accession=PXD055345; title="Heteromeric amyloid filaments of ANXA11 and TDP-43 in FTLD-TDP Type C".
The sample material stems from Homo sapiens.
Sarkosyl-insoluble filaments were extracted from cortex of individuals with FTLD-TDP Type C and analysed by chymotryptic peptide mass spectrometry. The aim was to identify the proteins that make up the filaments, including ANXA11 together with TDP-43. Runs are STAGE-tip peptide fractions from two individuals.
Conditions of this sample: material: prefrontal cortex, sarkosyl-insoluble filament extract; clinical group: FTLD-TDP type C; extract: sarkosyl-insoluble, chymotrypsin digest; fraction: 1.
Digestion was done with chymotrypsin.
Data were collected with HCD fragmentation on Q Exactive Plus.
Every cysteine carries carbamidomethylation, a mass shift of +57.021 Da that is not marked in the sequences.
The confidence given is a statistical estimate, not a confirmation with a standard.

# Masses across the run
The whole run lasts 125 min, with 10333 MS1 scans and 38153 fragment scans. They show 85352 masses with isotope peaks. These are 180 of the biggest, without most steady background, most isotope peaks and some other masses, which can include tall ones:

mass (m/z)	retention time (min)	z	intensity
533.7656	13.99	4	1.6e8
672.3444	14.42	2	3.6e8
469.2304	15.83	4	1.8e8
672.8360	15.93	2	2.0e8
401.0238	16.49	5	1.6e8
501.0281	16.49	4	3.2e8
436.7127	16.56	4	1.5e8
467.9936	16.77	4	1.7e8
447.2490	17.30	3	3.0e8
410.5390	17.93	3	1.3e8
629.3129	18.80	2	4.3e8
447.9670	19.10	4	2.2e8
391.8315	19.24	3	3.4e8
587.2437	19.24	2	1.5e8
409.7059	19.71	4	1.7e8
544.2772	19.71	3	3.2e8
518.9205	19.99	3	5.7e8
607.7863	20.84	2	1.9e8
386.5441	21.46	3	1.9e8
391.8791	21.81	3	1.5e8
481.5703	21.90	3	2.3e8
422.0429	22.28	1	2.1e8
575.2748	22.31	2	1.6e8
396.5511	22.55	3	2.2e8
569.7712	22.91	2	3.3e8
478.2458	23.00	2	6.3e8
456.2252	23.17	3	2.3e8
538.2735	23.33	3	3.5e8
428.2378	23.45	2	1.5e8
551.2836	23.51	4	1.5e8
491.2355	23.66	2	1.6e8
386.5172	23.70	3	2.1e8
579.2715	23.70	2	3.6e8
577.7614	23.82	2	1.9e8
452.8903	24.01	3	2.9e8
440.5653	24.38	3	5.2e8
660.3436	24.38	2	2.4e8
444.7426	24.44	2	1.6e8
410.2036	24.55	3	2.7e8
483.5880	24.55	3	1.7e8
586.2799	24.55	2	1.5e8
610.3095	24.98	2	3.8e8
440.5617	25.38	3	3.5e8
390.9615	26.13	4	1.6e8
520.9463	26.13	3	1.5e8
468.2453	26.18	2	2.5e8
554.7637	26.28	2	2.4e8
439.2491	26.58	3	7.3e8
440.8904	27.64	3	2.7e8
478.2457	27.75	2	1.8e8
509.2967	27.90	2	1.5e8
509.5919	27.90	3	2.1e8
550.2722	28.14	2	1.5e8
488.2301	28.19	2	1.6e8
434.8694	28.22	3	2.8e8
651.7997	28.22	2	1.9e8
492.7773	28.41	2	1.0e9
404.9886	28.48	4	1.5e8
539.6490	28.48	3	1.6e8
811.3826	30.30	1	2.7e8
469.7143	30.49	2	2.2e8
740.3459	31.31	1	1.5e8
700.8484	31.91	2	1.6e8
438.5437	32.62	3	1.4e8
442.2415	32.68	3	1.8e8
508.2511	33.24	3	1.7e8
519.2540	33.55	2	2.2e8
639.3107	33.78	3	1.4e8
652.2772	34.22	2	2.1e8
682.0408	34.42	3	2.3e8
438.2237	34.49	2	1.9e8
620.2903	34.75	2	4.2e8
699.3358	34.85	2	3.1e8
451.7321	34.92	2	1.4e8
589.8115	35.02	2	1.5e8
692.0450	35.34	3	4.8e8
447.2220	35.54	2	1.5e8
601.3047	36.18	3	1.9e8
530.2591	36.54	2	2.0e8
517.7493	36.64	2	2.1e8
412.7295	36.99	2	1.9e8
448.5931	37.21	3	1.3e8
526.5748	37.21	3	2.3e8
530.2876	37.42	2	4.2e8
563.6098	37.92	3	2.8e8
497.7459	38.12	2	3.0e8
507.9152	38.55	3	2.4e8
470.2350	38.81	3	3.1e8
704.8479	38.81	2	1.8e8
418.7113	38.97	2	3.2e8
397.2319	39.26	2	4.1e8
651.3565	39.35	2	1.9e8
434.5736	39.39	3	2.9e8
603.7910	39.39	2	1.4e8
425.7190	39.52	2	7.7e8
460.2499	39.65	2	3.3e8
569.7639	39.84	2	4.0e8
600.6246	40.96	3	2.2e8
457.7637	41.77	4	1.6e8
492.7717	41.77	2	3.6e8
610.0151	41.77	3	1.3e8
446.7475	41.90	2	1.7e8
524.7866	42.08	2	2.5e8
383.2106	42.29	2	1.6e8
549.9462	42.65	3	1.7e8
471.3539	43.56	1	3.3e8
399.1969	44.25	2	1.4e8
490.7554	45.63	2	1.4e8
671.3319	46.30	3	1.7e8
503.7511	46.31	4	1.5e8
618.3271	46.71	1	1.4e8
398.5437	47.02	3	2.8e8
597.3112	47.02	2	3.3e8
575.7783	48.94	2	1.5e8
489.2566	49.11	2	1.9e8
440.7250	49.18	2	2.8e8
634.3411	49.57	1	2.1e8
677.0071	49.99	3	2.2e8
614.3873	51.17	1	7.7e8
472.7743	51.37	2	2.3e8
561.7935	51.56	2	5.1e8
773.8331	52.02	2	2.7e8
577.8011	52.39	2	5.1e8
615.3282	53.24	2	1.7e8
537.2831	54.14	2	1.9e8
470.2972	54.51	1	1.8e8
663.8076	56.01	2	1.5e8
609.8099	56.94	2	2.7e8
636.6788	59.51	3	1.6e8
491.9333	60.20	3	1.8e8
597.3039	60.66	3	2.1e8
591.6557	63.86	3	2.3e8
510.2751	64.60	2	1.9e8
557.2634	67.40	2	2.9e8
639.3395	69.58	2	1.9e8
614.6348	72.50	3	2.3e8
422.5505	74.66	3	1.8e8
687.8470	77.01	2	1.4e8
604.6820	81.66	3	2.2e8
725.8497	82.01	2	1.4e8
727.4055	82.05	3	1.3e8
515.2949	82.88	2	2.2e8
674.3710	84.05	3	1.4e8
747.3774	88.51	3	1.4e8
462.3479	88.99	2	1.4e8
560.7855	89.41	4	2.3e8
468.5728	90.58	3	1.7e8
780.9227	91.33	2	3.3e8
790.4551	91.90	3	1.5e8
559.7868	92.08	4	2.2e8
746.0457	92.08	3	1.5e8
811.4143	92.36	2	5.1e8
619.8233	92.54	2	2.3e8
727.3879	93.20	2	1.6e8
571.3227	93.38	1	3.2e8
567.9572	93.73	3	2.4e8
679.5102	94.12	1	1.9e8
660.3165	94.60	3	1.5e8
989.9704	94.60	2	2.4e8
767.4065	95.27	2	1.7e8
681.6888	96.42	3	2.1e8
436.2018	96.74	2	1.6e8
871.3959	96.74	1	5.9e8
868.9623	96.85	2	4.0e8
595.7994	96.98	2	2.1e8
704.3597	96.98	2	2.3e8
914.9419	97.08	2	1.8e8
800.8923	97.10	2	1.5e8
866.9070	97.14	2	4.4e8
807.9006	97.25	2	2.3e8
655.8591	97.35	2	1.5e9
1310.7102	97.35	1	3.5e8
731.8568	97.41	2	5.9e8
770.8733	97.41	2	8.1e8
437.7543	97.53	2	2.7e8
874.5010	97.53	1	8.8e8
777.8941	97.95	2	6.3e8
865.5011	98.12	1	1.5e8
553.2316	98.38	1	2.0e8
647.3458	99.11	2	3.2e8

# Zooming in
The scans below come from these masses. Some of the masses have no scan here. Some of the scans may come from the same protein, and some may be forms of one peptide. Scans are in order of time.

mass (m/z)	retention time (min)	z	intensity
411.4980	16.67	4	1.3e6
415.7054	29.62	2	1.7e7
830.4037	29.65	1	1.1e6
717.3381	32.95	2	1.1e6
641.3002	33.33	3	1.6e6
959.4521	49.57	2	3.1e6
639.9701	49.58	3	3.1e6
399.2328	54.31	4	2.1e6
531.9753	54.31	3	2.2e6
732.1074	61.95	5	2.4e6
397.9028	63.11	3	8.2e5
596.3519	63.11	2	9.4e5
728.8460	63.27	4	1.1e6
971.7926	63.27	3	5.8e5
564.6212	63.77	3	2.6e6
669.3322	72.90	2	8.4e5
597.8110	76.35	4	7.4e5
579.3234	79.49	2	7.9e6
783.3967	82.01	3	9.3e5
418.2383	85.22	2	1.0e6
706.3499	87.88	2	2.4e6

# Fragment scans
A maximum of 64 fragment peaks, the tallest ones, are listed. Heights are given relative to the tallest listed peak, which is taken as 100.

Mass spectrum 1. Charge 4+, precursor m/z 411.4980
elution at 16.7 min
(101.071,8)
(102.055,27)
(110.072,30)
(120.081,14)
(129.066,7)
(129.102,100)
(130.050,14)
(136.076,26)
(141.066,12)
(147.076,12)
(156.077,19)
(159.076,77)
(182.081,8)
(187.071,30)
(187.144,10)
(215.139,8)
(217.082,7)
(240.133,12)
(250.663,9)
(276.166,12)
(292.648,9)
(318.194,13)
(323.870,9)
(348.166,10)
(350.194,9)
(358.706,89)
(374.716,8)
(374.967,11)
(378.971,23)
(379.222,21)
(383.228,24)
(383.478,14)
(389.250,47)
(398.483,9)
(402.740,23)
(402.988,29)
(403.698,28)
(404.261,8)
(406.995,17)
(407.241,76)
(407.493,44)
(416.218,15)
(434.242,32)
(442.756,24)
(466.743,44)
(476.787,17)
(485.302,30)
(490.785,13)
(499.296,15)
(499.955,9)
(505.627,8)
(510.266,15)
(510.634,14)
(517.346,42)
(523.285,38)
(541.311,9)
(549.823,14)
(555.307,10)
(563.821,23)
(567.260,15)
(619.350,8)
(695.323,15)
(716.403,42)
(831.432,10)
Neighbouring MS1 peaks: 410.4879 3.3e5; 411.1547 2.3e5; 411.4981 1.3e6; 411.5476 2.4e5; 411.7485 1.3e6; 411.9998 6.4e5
Hits:
* KVRTRENLEKTRL, good
Protein: Caveolae-associated protein 1 (CAVIN1, Q6NZI2)
Peak assignments: {"389.25": "y3", "517.35": "y4", "505.63": "y12^3", "442.76": "b7^2", "499.30": "b8^2", "563.82": "b9^2", "250.66": "y4-NH3^2", "434.24": "b7-NH3^2", "490.79": "b8-NH3^2", "555.31": "b9-NH3^2", "619.35": "b10-NH3^2", "407.00": "p-H2O^4", "407.24": "p-NH3^4", "102.06": "imm. E", "407.49": "p-NH3^4+i"}

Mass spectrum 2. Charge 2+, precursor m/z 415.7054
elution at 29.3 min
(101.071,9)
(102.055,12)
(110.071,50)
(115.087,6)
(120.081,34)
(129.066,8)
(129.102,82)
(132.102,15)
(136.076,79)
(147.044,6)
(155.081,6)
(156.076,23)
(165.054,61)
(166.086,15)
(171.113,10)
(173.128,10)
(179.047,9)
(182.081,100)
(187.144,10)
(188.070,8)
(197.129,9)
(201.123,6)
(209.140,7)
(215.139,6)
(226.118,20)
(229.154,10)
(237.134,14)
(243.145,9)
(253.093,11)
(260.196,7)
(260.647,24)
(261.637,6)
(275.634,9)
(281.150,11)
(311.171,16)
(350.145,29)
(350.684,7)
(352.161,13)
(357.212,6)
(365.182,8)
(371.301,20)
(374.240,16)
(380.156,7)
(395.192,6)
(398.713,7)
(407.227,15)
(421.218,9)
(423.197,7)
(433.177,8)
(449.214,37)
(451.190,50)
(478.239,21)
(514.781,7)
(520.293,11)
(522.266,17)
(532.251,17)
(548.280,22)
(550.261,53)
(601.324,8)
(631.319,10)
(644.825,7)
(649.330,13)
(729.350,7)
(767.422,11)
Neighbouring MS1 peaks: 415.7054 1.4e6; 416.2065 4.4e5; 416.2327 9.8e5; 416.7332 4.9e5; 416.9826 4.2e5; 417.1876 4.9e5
Hits:
* TPDHVVY, good
Protein: Caveolae-associated protein 1 (CAVIN1, Q6NZI2)
Peak assignments: {"182.08": "y1", "281.15": "y2", "729.35": "y6", "365.18": "y6^2", "451.19": "b4", "550.26": "b5", "275.63": "b5^2", "649.33": "b6", "532.25": "b5-H2O", "631.32": "b6-H2O", "171.11": "a2", "423.20": "a4", "522.27": "a5", "350.15": "int(PDH)", "352.16": "int(DHV)", "449.21": "int(PDHV)", "548.28": "int(PDHVV)", "110.07": "imm. H", "136.08": "imm. Y"}

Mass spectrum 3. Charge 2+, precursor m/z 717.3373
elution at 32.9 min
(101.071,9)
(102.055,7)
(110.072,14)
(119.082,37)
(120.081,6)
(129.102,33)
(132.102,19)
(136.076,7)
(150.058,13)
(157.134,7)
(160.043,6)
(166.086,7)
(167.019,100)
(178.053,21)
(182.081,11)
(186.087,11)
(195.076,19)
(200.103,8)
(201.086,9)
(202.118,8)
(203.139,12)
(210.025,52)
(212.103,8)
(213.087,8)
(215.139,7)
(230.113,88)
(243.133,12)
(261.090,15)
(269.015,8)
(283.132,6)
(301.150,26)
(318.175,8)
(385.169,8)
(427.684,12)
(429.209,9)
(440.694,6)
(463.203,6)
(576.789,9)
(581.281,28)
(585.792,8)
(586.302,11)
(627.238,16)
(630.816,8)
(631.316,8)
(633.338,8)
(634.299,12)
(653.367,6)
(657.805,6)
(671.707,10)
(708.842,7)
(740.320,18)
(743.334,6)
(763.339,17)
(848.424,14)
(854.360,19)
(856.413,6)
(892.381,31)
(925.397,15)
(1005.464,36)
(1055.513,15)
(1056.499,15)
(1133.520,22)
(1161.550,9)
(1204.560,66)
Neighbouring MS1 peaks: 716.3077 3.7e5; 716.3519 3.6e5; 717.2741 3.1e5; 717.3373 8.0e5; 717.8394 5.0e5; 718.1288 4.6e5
Hits:
* TQAQLEERQAEM, firm
Protein: Caveolae-associated protein 1 (CAVIN1, Q6NZI2)
Peak assignments: {"150.06": "y1", "634.30": "y5", "763.34": "y6", "892.38": "y7", "1005.46": "y8", "1133.52": "y9", "1204.56": "y10", "230.11": "b2", "301.15": "b3", "429.21": "b4", "261.09": "y2-H2O", "657.81": "y11-H2O^2", "212.10": "b2-H2O", "213.09": "b2-NH3", "202.12": "a2", "101.07": "imm. Q", "102.06": "imm. E"}

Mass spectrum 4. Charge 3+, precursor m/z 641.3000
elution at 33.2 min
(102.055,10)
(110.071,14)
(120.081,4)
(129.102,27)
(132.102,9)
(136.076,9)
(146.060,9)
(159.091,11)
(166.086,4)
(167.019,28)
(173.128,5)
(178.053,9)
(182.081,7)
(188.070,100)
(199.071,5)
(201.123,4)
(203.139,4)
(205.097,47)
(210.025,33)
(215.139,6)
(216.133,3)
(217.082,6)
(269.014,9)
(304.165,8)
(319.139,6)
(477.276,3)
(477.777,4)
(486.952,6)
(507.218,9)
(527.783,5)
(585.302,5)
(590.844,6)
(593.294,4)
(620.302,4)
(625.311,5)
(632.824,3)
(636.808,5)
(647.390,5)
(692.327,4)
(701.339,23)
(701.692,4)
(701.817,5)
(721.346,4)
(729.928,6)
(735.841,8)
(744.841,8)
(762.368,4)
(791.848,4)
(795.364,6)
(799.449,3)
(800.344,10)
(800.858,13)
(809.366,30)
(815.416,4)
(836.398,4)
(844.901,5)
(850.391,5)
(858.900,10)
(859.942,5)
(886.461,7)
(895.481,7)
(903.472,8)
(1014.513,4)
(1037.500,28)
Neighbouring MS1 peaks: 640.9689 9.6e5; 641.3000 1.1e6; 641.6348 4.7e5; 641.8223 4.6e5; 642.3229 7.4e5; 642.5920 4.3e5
Hits:
* IKRCQEAQNGSESEVW selected as M+1, firm
Protein: Protein SGT1 homolog (SUGT1, Q9Y2Z0)
Peak assignments: {"205.10": "y1", "304.17": "y2", "815.42": "b6", "886.46": "b7", "1014.51": "b8", "593.29": "b10^2", "636.81": "b11^2", "744.84": "b13^2", "809.37": "b14^2", "858.90": "b15^2", "692.33": "b12-H2O^2", "735.84": "b13-H2O^2", "800.86": "b14-NH3^2", "850.39": "b15-NH3^2", "102.06": "imm. E", "159.09": "imm. W"}

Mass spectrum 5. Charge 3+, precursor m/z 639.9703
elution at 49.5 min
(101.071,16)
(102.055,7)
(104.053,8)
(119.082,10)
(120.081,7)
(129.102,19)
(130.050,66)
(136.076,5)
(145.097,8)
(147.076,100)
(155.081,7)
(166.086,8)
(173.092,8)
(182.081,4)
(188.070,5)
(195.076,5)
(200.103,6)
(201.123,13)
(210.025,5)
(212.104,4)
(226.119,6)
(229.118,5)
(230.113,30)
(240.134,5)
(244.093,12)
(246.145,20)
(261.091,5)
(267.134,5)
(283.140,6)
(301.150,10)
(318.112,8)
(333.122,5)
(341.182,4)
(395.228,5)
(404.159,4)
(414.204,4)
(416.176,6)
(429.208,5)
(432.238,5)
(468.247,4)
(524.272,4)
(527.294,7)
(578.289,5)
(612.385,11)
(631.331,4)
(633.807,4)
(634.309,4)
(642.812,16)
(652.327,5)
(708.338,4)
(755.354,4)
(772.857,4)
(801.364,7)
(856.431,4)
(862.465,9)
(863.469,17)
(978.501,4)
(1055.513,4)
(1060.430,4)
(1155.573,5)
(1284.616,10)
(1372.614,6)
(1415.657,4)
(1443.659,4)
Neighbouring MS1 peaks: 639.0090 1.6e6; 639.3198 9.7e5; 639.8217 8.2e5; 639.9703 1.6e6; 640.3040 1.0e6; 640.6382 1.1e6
Relative to scan 3, this peptide measures about 484.23 Da heavier. Shared peaks include scan 3's b2, b3 and b4.
Hits:
* TQAQLEERQAEMEGAVQ, firm
Protein: Caveolae-associated protein 1 (CAVIN1, Q6NZI2)
Peak assignments: {"147.08": "y1", "246.15": "y2", "230.11": "b2", "301.15": "b3", "429.21": "b4", "1155.57": "b10", "578.29": "b10^2", "1284.62": "b11", "642.81": "b11^2", "1415.66": "b12", "708.34": "b12^2", "772.86": "b13^2", "801.36": "b14^2", "130.05": "y1-NH3", "229.12": "y2-NH3", "212.10": "b2-H2O", "283.14": "b3-H2O", "633.81": "b11-H2O^2", "200.10": "int(QA)", "261.09": "int(EM)", "318.11": "int(MEG)", "101.07": "imm. Q", "102.06": "imm. E", "104.05": "imm. M", "634.31": "b11-H2O^2+i"}

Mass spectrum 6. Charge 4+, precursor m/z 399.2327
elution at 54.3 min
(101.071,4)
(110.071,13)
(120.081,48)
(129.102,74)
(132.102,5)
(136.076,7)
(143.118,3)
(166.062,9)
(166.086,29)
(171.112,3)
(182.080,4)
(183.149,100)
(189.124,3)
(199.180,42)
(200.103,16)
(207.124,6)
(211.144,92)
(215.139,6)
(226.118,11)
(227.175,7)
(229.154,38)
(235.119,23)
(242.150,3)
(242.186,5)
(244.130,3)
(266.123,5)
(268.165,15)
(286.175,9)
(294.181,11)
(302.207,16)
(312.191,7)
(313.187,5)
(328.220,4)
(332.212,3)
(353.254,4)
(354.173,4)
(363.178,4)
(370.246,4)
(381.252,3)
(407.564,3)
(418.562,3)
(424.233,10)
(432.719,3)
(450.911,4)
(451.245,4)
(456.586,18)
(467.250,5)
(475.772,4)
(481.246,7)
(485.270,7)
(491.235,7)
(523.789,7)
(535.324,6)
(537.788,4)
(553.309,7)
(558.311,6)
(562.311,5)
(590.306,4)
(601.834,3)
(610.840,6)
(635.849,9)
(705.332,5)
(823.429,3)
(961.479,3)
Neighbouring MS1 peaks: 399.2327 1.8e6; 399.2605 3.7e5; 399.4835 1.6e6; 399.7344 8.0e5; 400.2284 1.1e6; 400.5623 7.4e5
Hits:
* ILPHQQVDKGAIKF, good
Protein: Malignant T-cell-amplified sequence 1 (MCTS1, Q9ULC4) (or a close relative)
Peak assignments: {"166.09": "y1", "294.18": "y2", "535.32": "y5", "268.17": "y5^2", "332.21": "y6^2", "635.85": "y11^2", "424.23": "y11^3", "456.59": "y12^3", "227.18": "b2", "558.31": "y10-H2O^2", "286.18": "b5-H2O^2", "199.18": "a2", "242.15": "int(GAI)", "363.18": "int(PHQ)", "370.25": "int(KGAI)", "491.24": "int(PHQQ)", "590.31": "int(PHQQV)", "705.33": "int(PHQQVD)", "101.07": "imm. Q", "110.07": "imm. H", "120.08": "imm. F"}

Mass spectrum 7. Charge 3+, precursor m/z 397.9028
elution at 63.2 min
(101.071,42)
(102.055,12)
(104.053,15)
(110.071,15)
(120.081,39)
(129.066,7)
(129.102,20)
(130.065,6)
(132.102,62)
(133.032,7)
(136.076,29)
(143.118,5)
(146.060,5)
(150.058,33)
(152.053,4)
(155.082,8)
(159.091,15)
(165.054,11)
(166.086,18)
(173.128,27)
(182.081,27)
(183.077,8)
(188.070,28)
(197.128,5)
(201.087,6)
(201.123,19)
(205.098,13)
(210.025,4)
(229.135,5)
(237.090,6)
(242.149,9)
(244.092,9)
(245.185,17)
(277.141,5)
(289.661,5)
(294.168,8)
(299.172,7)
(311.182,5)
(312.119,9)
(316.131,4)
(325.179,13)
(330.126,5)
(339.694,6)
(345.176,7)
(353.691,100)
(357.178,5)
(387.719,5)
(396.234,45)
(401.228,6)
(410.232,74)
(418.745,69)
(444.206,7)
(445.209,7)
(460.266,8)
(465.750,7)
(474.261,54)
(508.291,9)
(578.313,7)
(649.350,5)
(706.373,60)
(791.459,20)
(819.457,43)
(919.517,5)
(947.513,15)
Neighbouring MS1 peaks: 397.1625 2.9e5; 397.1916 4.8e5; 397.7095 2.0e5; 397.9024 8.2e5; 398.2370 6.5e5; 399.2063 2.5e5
Hits:
* HRVGQAGLQLL, firm
Protein: Protein SGT1 homolog (SUGT1, Q9Y2Z0)
Peak assignments: {"132.10": "y1", "245.19": "y2", "294.17": "b2", "578.31": "b5", "289.66": "b5^2", "649.35": "b6", "325.18": "b6^2", "706.37": "b7", "353.69": "b7^2", "819.46": "b8", "410.23": "b8^2", "947.51": "b9", "474.26": "b9^2", "277.14": "b2-NH3", "345.18": "b7-NH3^2", "401.23": "b8-H2O^2", "465.75": "b9-NH3^2", "791.46": "a8", "919.52": "a9", "129.07": "int(AG)", "242.15": "int(LQ)", "299.17": "int(GLQ)", "101.07": "imm. Q", "110.07": "imm. H"}

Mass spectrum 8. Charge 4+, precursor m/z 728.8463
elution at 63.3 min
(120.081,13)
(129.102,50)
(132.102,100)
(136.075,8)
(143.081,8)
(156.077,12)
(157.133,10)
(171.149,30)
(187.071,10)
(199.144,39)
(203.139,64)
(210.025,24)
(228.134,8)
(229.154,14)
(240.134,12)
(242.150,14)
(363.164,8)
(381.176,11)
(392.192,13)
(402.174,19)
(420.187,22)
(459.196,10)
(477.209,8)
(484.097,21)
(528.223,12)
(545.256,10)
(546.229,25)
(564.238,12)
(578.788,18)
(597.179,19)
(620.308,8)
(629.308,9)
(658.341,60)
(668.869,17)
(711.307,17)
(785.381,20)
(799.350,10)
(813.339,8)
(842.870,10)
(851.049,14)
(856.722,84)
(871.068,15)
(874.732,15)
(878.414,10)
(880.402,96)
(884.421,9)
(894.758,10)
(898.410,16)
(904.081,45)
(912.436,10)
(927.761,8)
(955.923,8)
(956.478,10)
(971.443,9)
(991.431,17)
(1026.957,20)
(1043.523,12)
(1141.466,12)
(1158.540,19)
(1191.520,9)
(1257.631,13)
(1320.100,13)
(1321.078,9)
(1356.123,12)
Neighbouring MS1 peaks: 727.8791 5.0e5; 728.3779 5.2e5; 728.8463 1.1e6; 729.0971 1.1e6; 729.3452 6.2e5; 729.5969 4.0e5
Hits:
* KESEALPEKEGEELGEGERPEEDAAAL, good
Protein: Caveolae-associated protein 1 (CAVIN1, Q6NZI2)
Peak assignments: {"132.10": "y1", "203.14": "y2", "545.26": "b5", "658.34": "b6", "785.38": "b14^2", "878.41": "b16^2", "971.44": "b18^2", "856.72": "b23^3", "1320.10": "b24^2", "880.40": "b24^3", "904.08": "b25^3", "927.76": "b26^3", "240.13": "b2-H2O", "898.41": "b17-NH3^2", "143.08": "int(AA)", "187.07": "int(EG)"}

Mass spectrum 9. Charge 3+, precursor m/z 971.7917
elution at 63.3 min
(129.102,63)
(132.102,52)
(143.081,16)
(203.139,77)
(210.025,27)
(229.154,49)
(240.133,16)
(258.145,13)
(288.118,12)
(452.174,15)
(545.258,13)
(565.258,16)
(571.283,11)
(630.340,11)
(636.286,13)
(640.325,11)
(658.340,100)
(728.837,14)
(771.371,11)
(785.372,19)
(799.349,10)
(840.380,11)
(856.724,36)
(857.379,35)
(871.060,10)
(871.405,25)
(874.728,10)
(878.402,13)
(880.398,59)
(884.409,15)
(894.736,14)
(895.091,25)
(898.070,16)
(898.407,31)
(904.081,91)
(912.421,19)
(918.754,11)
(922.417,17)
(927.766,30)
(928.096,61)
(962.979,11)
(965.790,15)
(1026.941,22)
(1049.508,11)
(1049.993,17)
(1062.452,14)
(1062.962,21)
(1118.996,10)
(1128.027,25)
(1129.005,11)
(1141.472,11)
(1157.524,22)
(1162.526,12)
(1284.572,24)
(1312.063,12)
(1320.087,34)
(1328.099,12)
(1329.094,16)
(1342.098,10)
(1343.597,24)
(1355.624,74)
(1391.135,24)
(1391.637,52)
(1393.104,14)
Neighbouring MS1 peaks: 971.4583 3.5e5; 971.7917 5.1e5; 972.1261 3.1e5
Hits:
* KESEALPEKEGEELGEGERPEEDAAAL selected as M+1, firm
Protein: Caveolae-associated protein 1 (CAVIN1, Q6NZI2)
Peak assignments: {"132.10": "y1", "203.14": "y2", "1157.52": "y11", "1343.60": "y13", "1128.03": "y21^2", "856.72": "y24^3", "1328.10": "y25^2", "258.15": "b2", "545.26": "b5", "658.34": "b6", "571.28": "b10^2", "728.84": "b13^2", "785.37": "b14^2", "878.40": "b16^2", "1049.51": "b19^2", "1162.53": "b21^2", "1284.57": "b23^2", "1320.09": "b24^2", "1355.62": "b25^2", "1391.14": "b26^2", "1119.00": "y21-H2O^2", "240.13": "b2-H2O", "640.33": "b6-H2O", "898.41": "b17-NH3^2", "630.34": "a6", "965.79": "p-NH3^3", "143.08": "int(AA)", "288.12": "int(SEA)", "1391.64": "b26^2+i"}

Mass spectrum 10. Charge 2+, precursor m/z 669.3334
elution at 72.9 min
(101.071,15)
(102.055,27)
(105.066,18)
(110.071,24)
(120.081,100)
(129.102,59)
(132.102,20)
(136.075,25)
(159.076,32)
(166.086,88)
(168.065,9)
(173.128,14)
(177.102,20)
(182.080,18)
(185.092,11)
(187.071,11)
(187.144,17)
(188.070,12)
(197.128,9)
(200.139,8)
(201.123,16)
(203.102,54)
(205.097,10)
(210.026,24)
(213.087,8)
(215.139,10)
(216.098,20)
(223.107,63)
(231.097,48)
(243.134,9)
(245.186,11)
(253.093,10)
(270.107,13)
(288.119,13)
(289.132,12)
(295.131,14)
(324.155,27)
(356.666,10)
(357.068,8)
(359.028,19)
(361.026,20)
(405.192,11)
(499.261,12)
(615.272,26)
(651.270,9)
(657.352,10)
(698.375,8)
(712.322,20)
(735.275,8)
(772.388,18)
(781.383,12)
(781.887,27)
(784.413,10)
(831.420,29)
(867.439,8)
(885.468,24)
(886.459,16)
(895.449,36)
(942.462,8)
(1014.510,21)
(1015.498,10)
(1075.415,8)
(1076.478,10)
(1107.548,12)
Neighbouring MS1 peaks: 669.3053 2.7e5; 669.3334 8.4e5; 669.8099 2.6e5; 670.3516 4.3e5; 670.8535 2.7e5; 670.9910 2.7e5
Hits:
* TEGQKLDIETGF, firm
Protein: Protein SGT1 homolog (SUGT1, Q9Y2Z0)
Peak assignments: {"166.09": "y1", "223.11": "y2", "324.16": "y3", "231.10": "b2", "288.12": "b3", "657.35": "b6", "772.39": "b7", "885.47": "b8", "1014.51": "b9", "205.10": "y2-H2O", "213.09": "b2-H2O", "270.11": "b3-H2O", "203.10": "a2", "101.07": "imm. Q", "102.06": "imm. E", "120.08": "imm. F"}

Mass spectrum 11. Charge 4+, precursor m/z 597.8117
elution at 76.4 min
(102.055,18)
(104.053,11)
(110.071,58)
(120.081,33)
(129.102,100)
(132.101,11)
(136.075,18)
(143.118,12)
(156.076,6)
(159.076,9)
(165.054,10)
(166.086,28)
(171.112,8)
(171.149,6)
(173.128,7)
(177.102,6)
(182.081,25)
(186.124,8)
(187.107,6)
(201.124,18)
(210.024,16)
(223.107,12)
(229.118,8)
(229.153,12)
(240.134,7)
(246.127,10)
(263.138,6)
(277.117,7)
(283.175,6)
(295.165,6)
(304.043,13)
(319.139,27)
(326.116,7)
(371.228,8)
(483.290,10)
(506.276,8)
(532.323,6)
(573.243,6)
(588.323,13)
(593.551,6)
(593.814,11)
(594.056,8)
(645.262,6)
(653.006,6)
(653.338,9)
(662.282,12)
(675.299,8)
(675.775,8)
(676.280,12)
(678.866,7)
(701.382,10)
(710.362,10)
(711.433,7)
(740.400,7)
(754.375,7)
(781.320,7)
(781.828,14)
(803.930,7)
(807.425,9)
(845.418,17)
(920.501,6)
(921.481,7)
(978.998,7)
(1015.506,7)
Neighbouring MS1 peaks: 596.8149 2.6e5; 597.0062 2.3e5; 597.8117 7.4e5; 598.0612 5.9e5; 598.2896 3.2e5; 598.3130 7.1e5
Hits:
* KMSAEDIEKVNKGIGIENIHY, firm
Protein: Malignant T-cell-amplified sequence 1 (MCTS1, Q9ULC4) (or a close relative)
Peak assignments: {"182.08": "y1", "319.14": "y2", "675.30": "y5", "845.42": "y7", "1015.51": "y9", "678.87": "y12^2", "807.43": "y14^2", "921.48": "y16^2", "710.36": "y19^3", "662.28": "b6", "979.00": "b18^2", "653.01": "b18^3", "645.26": "b6-NH3", "593.55": "p-NH3^4", "371.23": "int(IEK)", "102.06": "imm. E", "104.05": "imm. M", "110.07": "imm. H", "136.08": "imm. Y", "653.34": "b18^3+i"}

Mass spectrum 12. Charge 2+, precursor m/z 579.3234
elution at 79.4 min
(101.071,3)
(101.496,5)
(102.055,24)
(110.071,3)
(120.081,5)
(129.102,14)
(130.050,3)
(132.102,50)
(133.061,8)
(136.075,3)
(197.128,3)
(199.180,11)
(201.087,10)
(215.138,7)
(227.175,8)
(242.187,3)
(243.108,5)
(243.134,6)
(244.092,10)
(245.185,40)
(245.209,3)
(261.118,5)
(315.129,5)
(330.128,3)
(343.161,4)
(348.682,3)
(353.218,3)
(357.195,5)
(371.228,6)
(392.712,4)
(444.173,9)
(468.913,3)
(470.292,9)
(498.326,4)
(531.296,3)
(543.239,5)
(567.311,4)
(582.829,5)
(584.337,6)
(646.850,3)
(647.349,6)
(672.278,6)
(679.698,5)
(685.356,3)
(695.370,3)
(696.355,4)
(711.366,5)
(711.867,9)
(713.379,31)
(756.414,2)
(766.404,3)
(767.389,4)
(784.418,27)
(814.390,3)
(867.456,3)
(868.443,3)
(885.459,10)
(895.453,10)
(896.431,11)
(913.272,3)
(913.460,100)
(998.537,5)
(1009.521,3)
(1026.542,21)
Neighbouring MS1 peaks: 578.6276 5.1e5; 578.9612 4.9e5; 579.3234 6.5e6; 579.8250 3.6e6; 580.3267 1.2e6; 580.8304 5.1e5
Hits:
* KLEVNEAELL, firm
Protein: Caveolae-associated protein 1 (CAVIN1, Q6NZI2)
Peak assignments: {"132.10": "y1", "245.19": "y2", "242.19": "b2", "371.23": "b3", "470.29": "b4", "584.34": "b5", "713.38": "b6", "357.20": "b6^2", "784.42": "b7", "392.71": "b7^2", "913.46": "b8", "1026.54": "b9", "227.18": "y2-H2O", "353.22": "b3-H2O", "567.31": "b5-NH3", "695.37": "b6-H2O", "696.36": "b6-NH3", "348.68": "b6-NH3^2", "766.40": "b7-H2O", "767.39": "b7-NH3", "895.45": "b8-H2O", "896.43": "b8-NH3", "1009.52": "b9-NH3", "885.46": "a8", "201.09": "int(EA)", "215.14": "int(LE-CO)", "243.13": "int(LE)", "244.09": "int(NE)", "315.13": "int(NEA)", "330.13": "int(EAE)", "343.16": "int(EVN)", "444.17": "int(NEAE)", "102.06": "imm. E"}

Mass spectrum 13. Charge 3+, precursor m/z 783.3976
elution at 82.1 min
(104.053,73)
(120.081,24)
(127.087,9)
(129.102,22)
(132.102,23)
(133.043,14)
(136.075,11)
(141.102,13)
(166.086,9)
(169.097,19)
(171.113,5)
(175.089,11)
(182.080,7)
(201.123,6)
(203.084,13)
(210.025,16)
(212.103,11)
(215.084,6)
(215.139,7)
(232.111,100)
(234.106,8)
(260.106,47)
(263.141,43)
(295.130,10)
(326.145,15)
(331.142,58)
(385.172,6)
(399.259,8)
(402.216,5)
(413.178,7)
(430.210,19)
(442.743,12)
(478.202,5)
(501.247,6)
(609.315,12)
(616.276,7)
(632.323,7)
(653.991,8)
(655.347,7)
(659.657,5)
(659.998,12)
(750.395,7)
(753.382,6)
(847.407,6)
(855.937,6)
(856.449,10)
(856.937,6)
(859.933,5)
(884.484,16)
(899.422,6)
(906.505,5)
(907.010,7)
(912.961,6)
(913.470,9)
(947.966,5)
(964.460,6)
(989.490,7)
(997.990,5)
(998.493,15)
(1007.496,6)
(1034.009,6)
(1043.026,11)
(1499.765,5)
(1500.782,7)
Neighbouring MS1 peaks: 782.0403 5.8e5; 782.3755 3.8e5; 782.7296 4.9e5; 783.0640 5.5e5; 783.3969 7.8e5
Hits:
* CVAVADAKKSLELNPNNSTAML selected as M+2, fair
* CVAVADAKKSLELNPNN(+0.98)STAML selected as M+1, speculative
* CVAVADAKKSLELNPN(+0.98)NSTAML selected as M+1, speculative
A deamidated peptide is hard to tell from a heavier isotope of the unmodified one.
Protein: Protein SGT1 homolog (SUGT1, Q9Y2Z0)
Peak assignments under the best match: {"132.10": "y1", "263.14": "y2", "260.11": "b2", "331.14": "b3", "430.21": "b4", "501.25": "b5", "616.28": "b6", "750.40": "b14^2", "855.94": "b16^2", "912.96": "b17^2", "947.97": "b18-NH3^2", "997.99": "b19-H2O^2", "998.49": "b19-NH3^2", "1034.01": "b20-NH3^2", "133.04": "a1", "232.11": "a2", "402.22": "a4", "171.11": "int(VA)", "175.09": "int(AM-CO)", "201.12": "int(SL)", "203.08": "int(AM)", "212.10": "int(NP)", "326.15": "int(NPN)", "413.18": "int(PNNS)", "104.05": "imm. M", "913.47": "b17^2+i"}

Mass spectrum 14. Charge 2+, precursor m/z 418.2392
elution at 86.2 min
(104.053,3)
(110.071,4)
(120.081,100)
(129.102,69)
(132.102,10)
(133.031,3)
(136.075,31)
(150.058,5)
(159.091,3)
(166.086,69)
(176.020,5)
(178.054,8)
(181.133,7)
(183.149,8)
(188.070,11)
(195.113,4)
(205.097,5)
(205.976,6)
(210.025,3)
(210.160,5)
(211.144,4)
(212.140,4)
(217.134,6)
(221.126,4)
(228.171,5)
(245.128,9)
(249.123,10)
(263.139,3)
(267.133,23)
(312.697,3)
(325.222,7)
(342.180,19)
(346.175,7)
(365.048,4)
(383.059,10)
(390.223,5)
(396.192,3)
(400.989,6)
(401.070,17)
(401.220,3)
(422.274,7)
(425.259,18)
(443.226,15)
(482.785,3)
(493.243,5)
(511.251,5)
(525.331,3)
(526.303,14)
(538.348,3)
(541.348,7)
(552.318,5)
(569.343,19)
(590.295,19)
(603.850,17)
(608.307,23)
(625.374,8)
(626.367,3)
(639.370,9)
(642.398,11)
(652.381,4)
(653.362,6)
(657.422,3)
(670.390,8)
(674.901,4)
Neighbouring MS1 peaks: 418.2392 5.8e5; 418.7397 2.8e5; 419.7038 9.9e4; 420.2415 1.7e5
Hits:
* KVPPFTF, firm
Protein: Caveolae-associated protein 1 (CAVIN1, Q6NZI2)
Peak assignments: {"166.09": "y1", "267.13": "y2", "511.25": "y4", "608.31": "y5", "228.17": "b2", "325.22": "b3", "422.27": "b4", "569.34": "b5", "670.39": "b6", "249.12": "y2-H2O", "396.19": "y3-H2O", "493.24": "y4-H2O", "590.30": "y5-H2O", "210.16": "b2-H2O", "211.14": "b2-NH3", "552.32": "b5-NH3", "652.38": "b6-H2O", "653.36": "b6-NH3", "541.35": "a5", "642.40": "a6", "195.11": "int(PP)", "217.13": "int(PF-CO)", "245.13": "int(PF)", "342.18": "int(PPF)", "346.18": "int(PFT)", "443.23": "int(PPFT)", "120.08": "imm. F"}

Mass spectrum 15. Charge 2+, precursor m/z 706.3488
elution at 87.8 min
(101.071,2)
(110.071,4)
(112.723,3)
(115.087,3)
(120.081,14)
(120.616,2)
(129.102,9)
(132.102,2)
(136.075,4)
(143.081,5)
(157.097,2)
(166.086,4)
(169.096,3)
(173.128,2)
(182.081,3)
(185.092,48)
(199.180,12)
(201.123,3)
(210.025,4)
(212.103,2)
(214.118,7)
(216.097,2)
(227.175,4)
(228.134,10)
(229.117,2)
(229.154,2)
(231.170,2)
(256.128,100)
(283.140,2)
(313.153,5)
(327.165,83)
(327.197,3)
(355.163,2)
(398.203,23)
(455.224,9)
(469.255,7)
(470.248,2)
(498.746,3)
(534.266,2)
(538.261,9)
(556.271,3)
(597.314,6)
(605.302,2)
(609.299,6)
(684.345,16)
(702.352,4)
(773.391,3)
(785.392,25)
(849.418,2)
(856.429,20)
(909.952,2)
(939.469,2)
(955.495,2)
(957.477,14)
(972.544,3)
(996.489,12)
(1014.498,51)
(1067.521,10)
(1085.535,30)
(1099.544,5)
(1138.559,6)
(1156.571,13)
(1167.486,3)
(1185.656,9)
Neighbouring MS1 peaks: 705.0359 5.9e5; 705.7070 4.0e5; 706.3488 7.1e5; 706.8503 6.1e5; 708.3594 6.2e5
Hits:
* (+42.01)-AAAAAGTATSQRFF, firm
Protein: Protein SGT1 homolog (SUGT1, Q9Y2Z0)
Peak assignments: {"166.09": "y1", "313.15": "y2", "469.26": "y3", "597.31": "y4", "684.35": "y5", "785.39": "y6", "856.43": "y7", "957.48": "y8", "1014.50": "y9", "1085.54": "y10", "1156.57": "y11", "185.09": "b2", "256.13": "b3", "327.17": "b4", "398.20": "b5", "455.22": "b6", "556.27": "b7", "1099.54": "b12", "939.47": "y8-H2O", "996.49": "y9-H2O", "498.75": "y9-H2O^2", "1067.52": "y10-H2O", "534.27": "y10-H2O^2", "1138.56": "y11-H2O", "605.30": "y12-H2O^2", "538.26": "b7-H2O", "609.30": "b8-H2O", "157.10": "a2", "228.13": "a3", "115.09": "int(AA-CO)", "143.08": "int(AA)", "214.12": "int(AAA)", "216.10": "int(SQ)", "101.07": "imm. Q", "120.08": "imm. F"}

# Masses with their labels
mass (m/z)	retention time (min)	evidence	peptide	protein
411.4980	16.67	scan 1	KVRTRENLEKTRL	CAVIN1
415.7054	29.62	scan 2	TPDHVVY	CAVIN1
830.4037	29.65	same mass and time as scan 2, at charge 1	TPDHVVY	CAVIN1
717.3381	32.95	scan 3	TQAQLEERQAEM	CAVIN1
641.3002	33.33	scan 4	IKRCQEAQNGSESEVW selected as M+1	SUGT1
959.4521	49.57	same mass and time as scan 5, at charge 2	TQAQLEERQAEMEGAVQ	CAVIN1
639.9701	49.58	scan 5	TQAQLEERQAEMEGAVQ	CAVIN1
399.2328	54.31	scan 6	ILPHQQVDKGAIKF	MCTS1 (or a close relative)
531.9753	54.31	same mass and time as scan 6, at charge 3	ILPHQQVDKGAIKF	MCTS1 (or a close relative)
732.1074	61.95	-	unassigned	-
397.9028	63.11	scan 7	HRVGQAGLQLL	SUGT1
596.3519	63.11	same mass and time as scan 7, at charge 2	HRVGQAGLQLL	SUGT1
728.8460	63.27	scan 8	KESEALPEKEGEELGEGERPEEDAAAL	CAVIN1
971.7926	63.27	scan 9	KESEALPEKEGEELGEGERPEEDAAAL selected as M+1	CAVIN1
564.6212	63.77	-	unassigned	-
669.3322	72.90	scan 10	TEGQKLDIETGF	SUGT1
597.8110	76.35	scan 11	KMSAEDIEKVNKGIGIENIHY	MCTS1 (or a close relative)
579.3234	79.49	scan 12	KLEVNEAELL	CAVIN1
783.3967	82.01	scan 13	CVAVADAKKSLELNPNNSTAML selected as M+2 (uncertain)	SUGT1
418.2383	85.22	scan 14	KVPPFTF	CAVIN1
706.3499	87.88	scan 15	(+42.01)-AAAAAGTATSQRFF	SUGT1

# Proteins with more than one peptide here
- Scans 1, 2, 3, 5, 8, 9, 12 and 14: 7 peptides of Caveolae-associated protein 1 (CAVIN1, Q6NZI2). These scans cover residues 71-87, 137-146, 173-199, 245-257, 302-308 and 317-323 of its 390 residues.
- Scans 4, 7, 10, 13 and 15: 5 peptides of Protein SGT1 homolog (SUGT1, Q9Y2Z0). These scans cover residues 2-15, 62-83, 103-125 and 151-166 of its 365 residues.
- Scans 6 and 11: 2 peptides of Malignant T-cell-amplified sequence 1 (MCTS1, Q9ULC4). These scans cover residues 91-104 and 149-169 of its 181 residues. Each could also come from a close relative.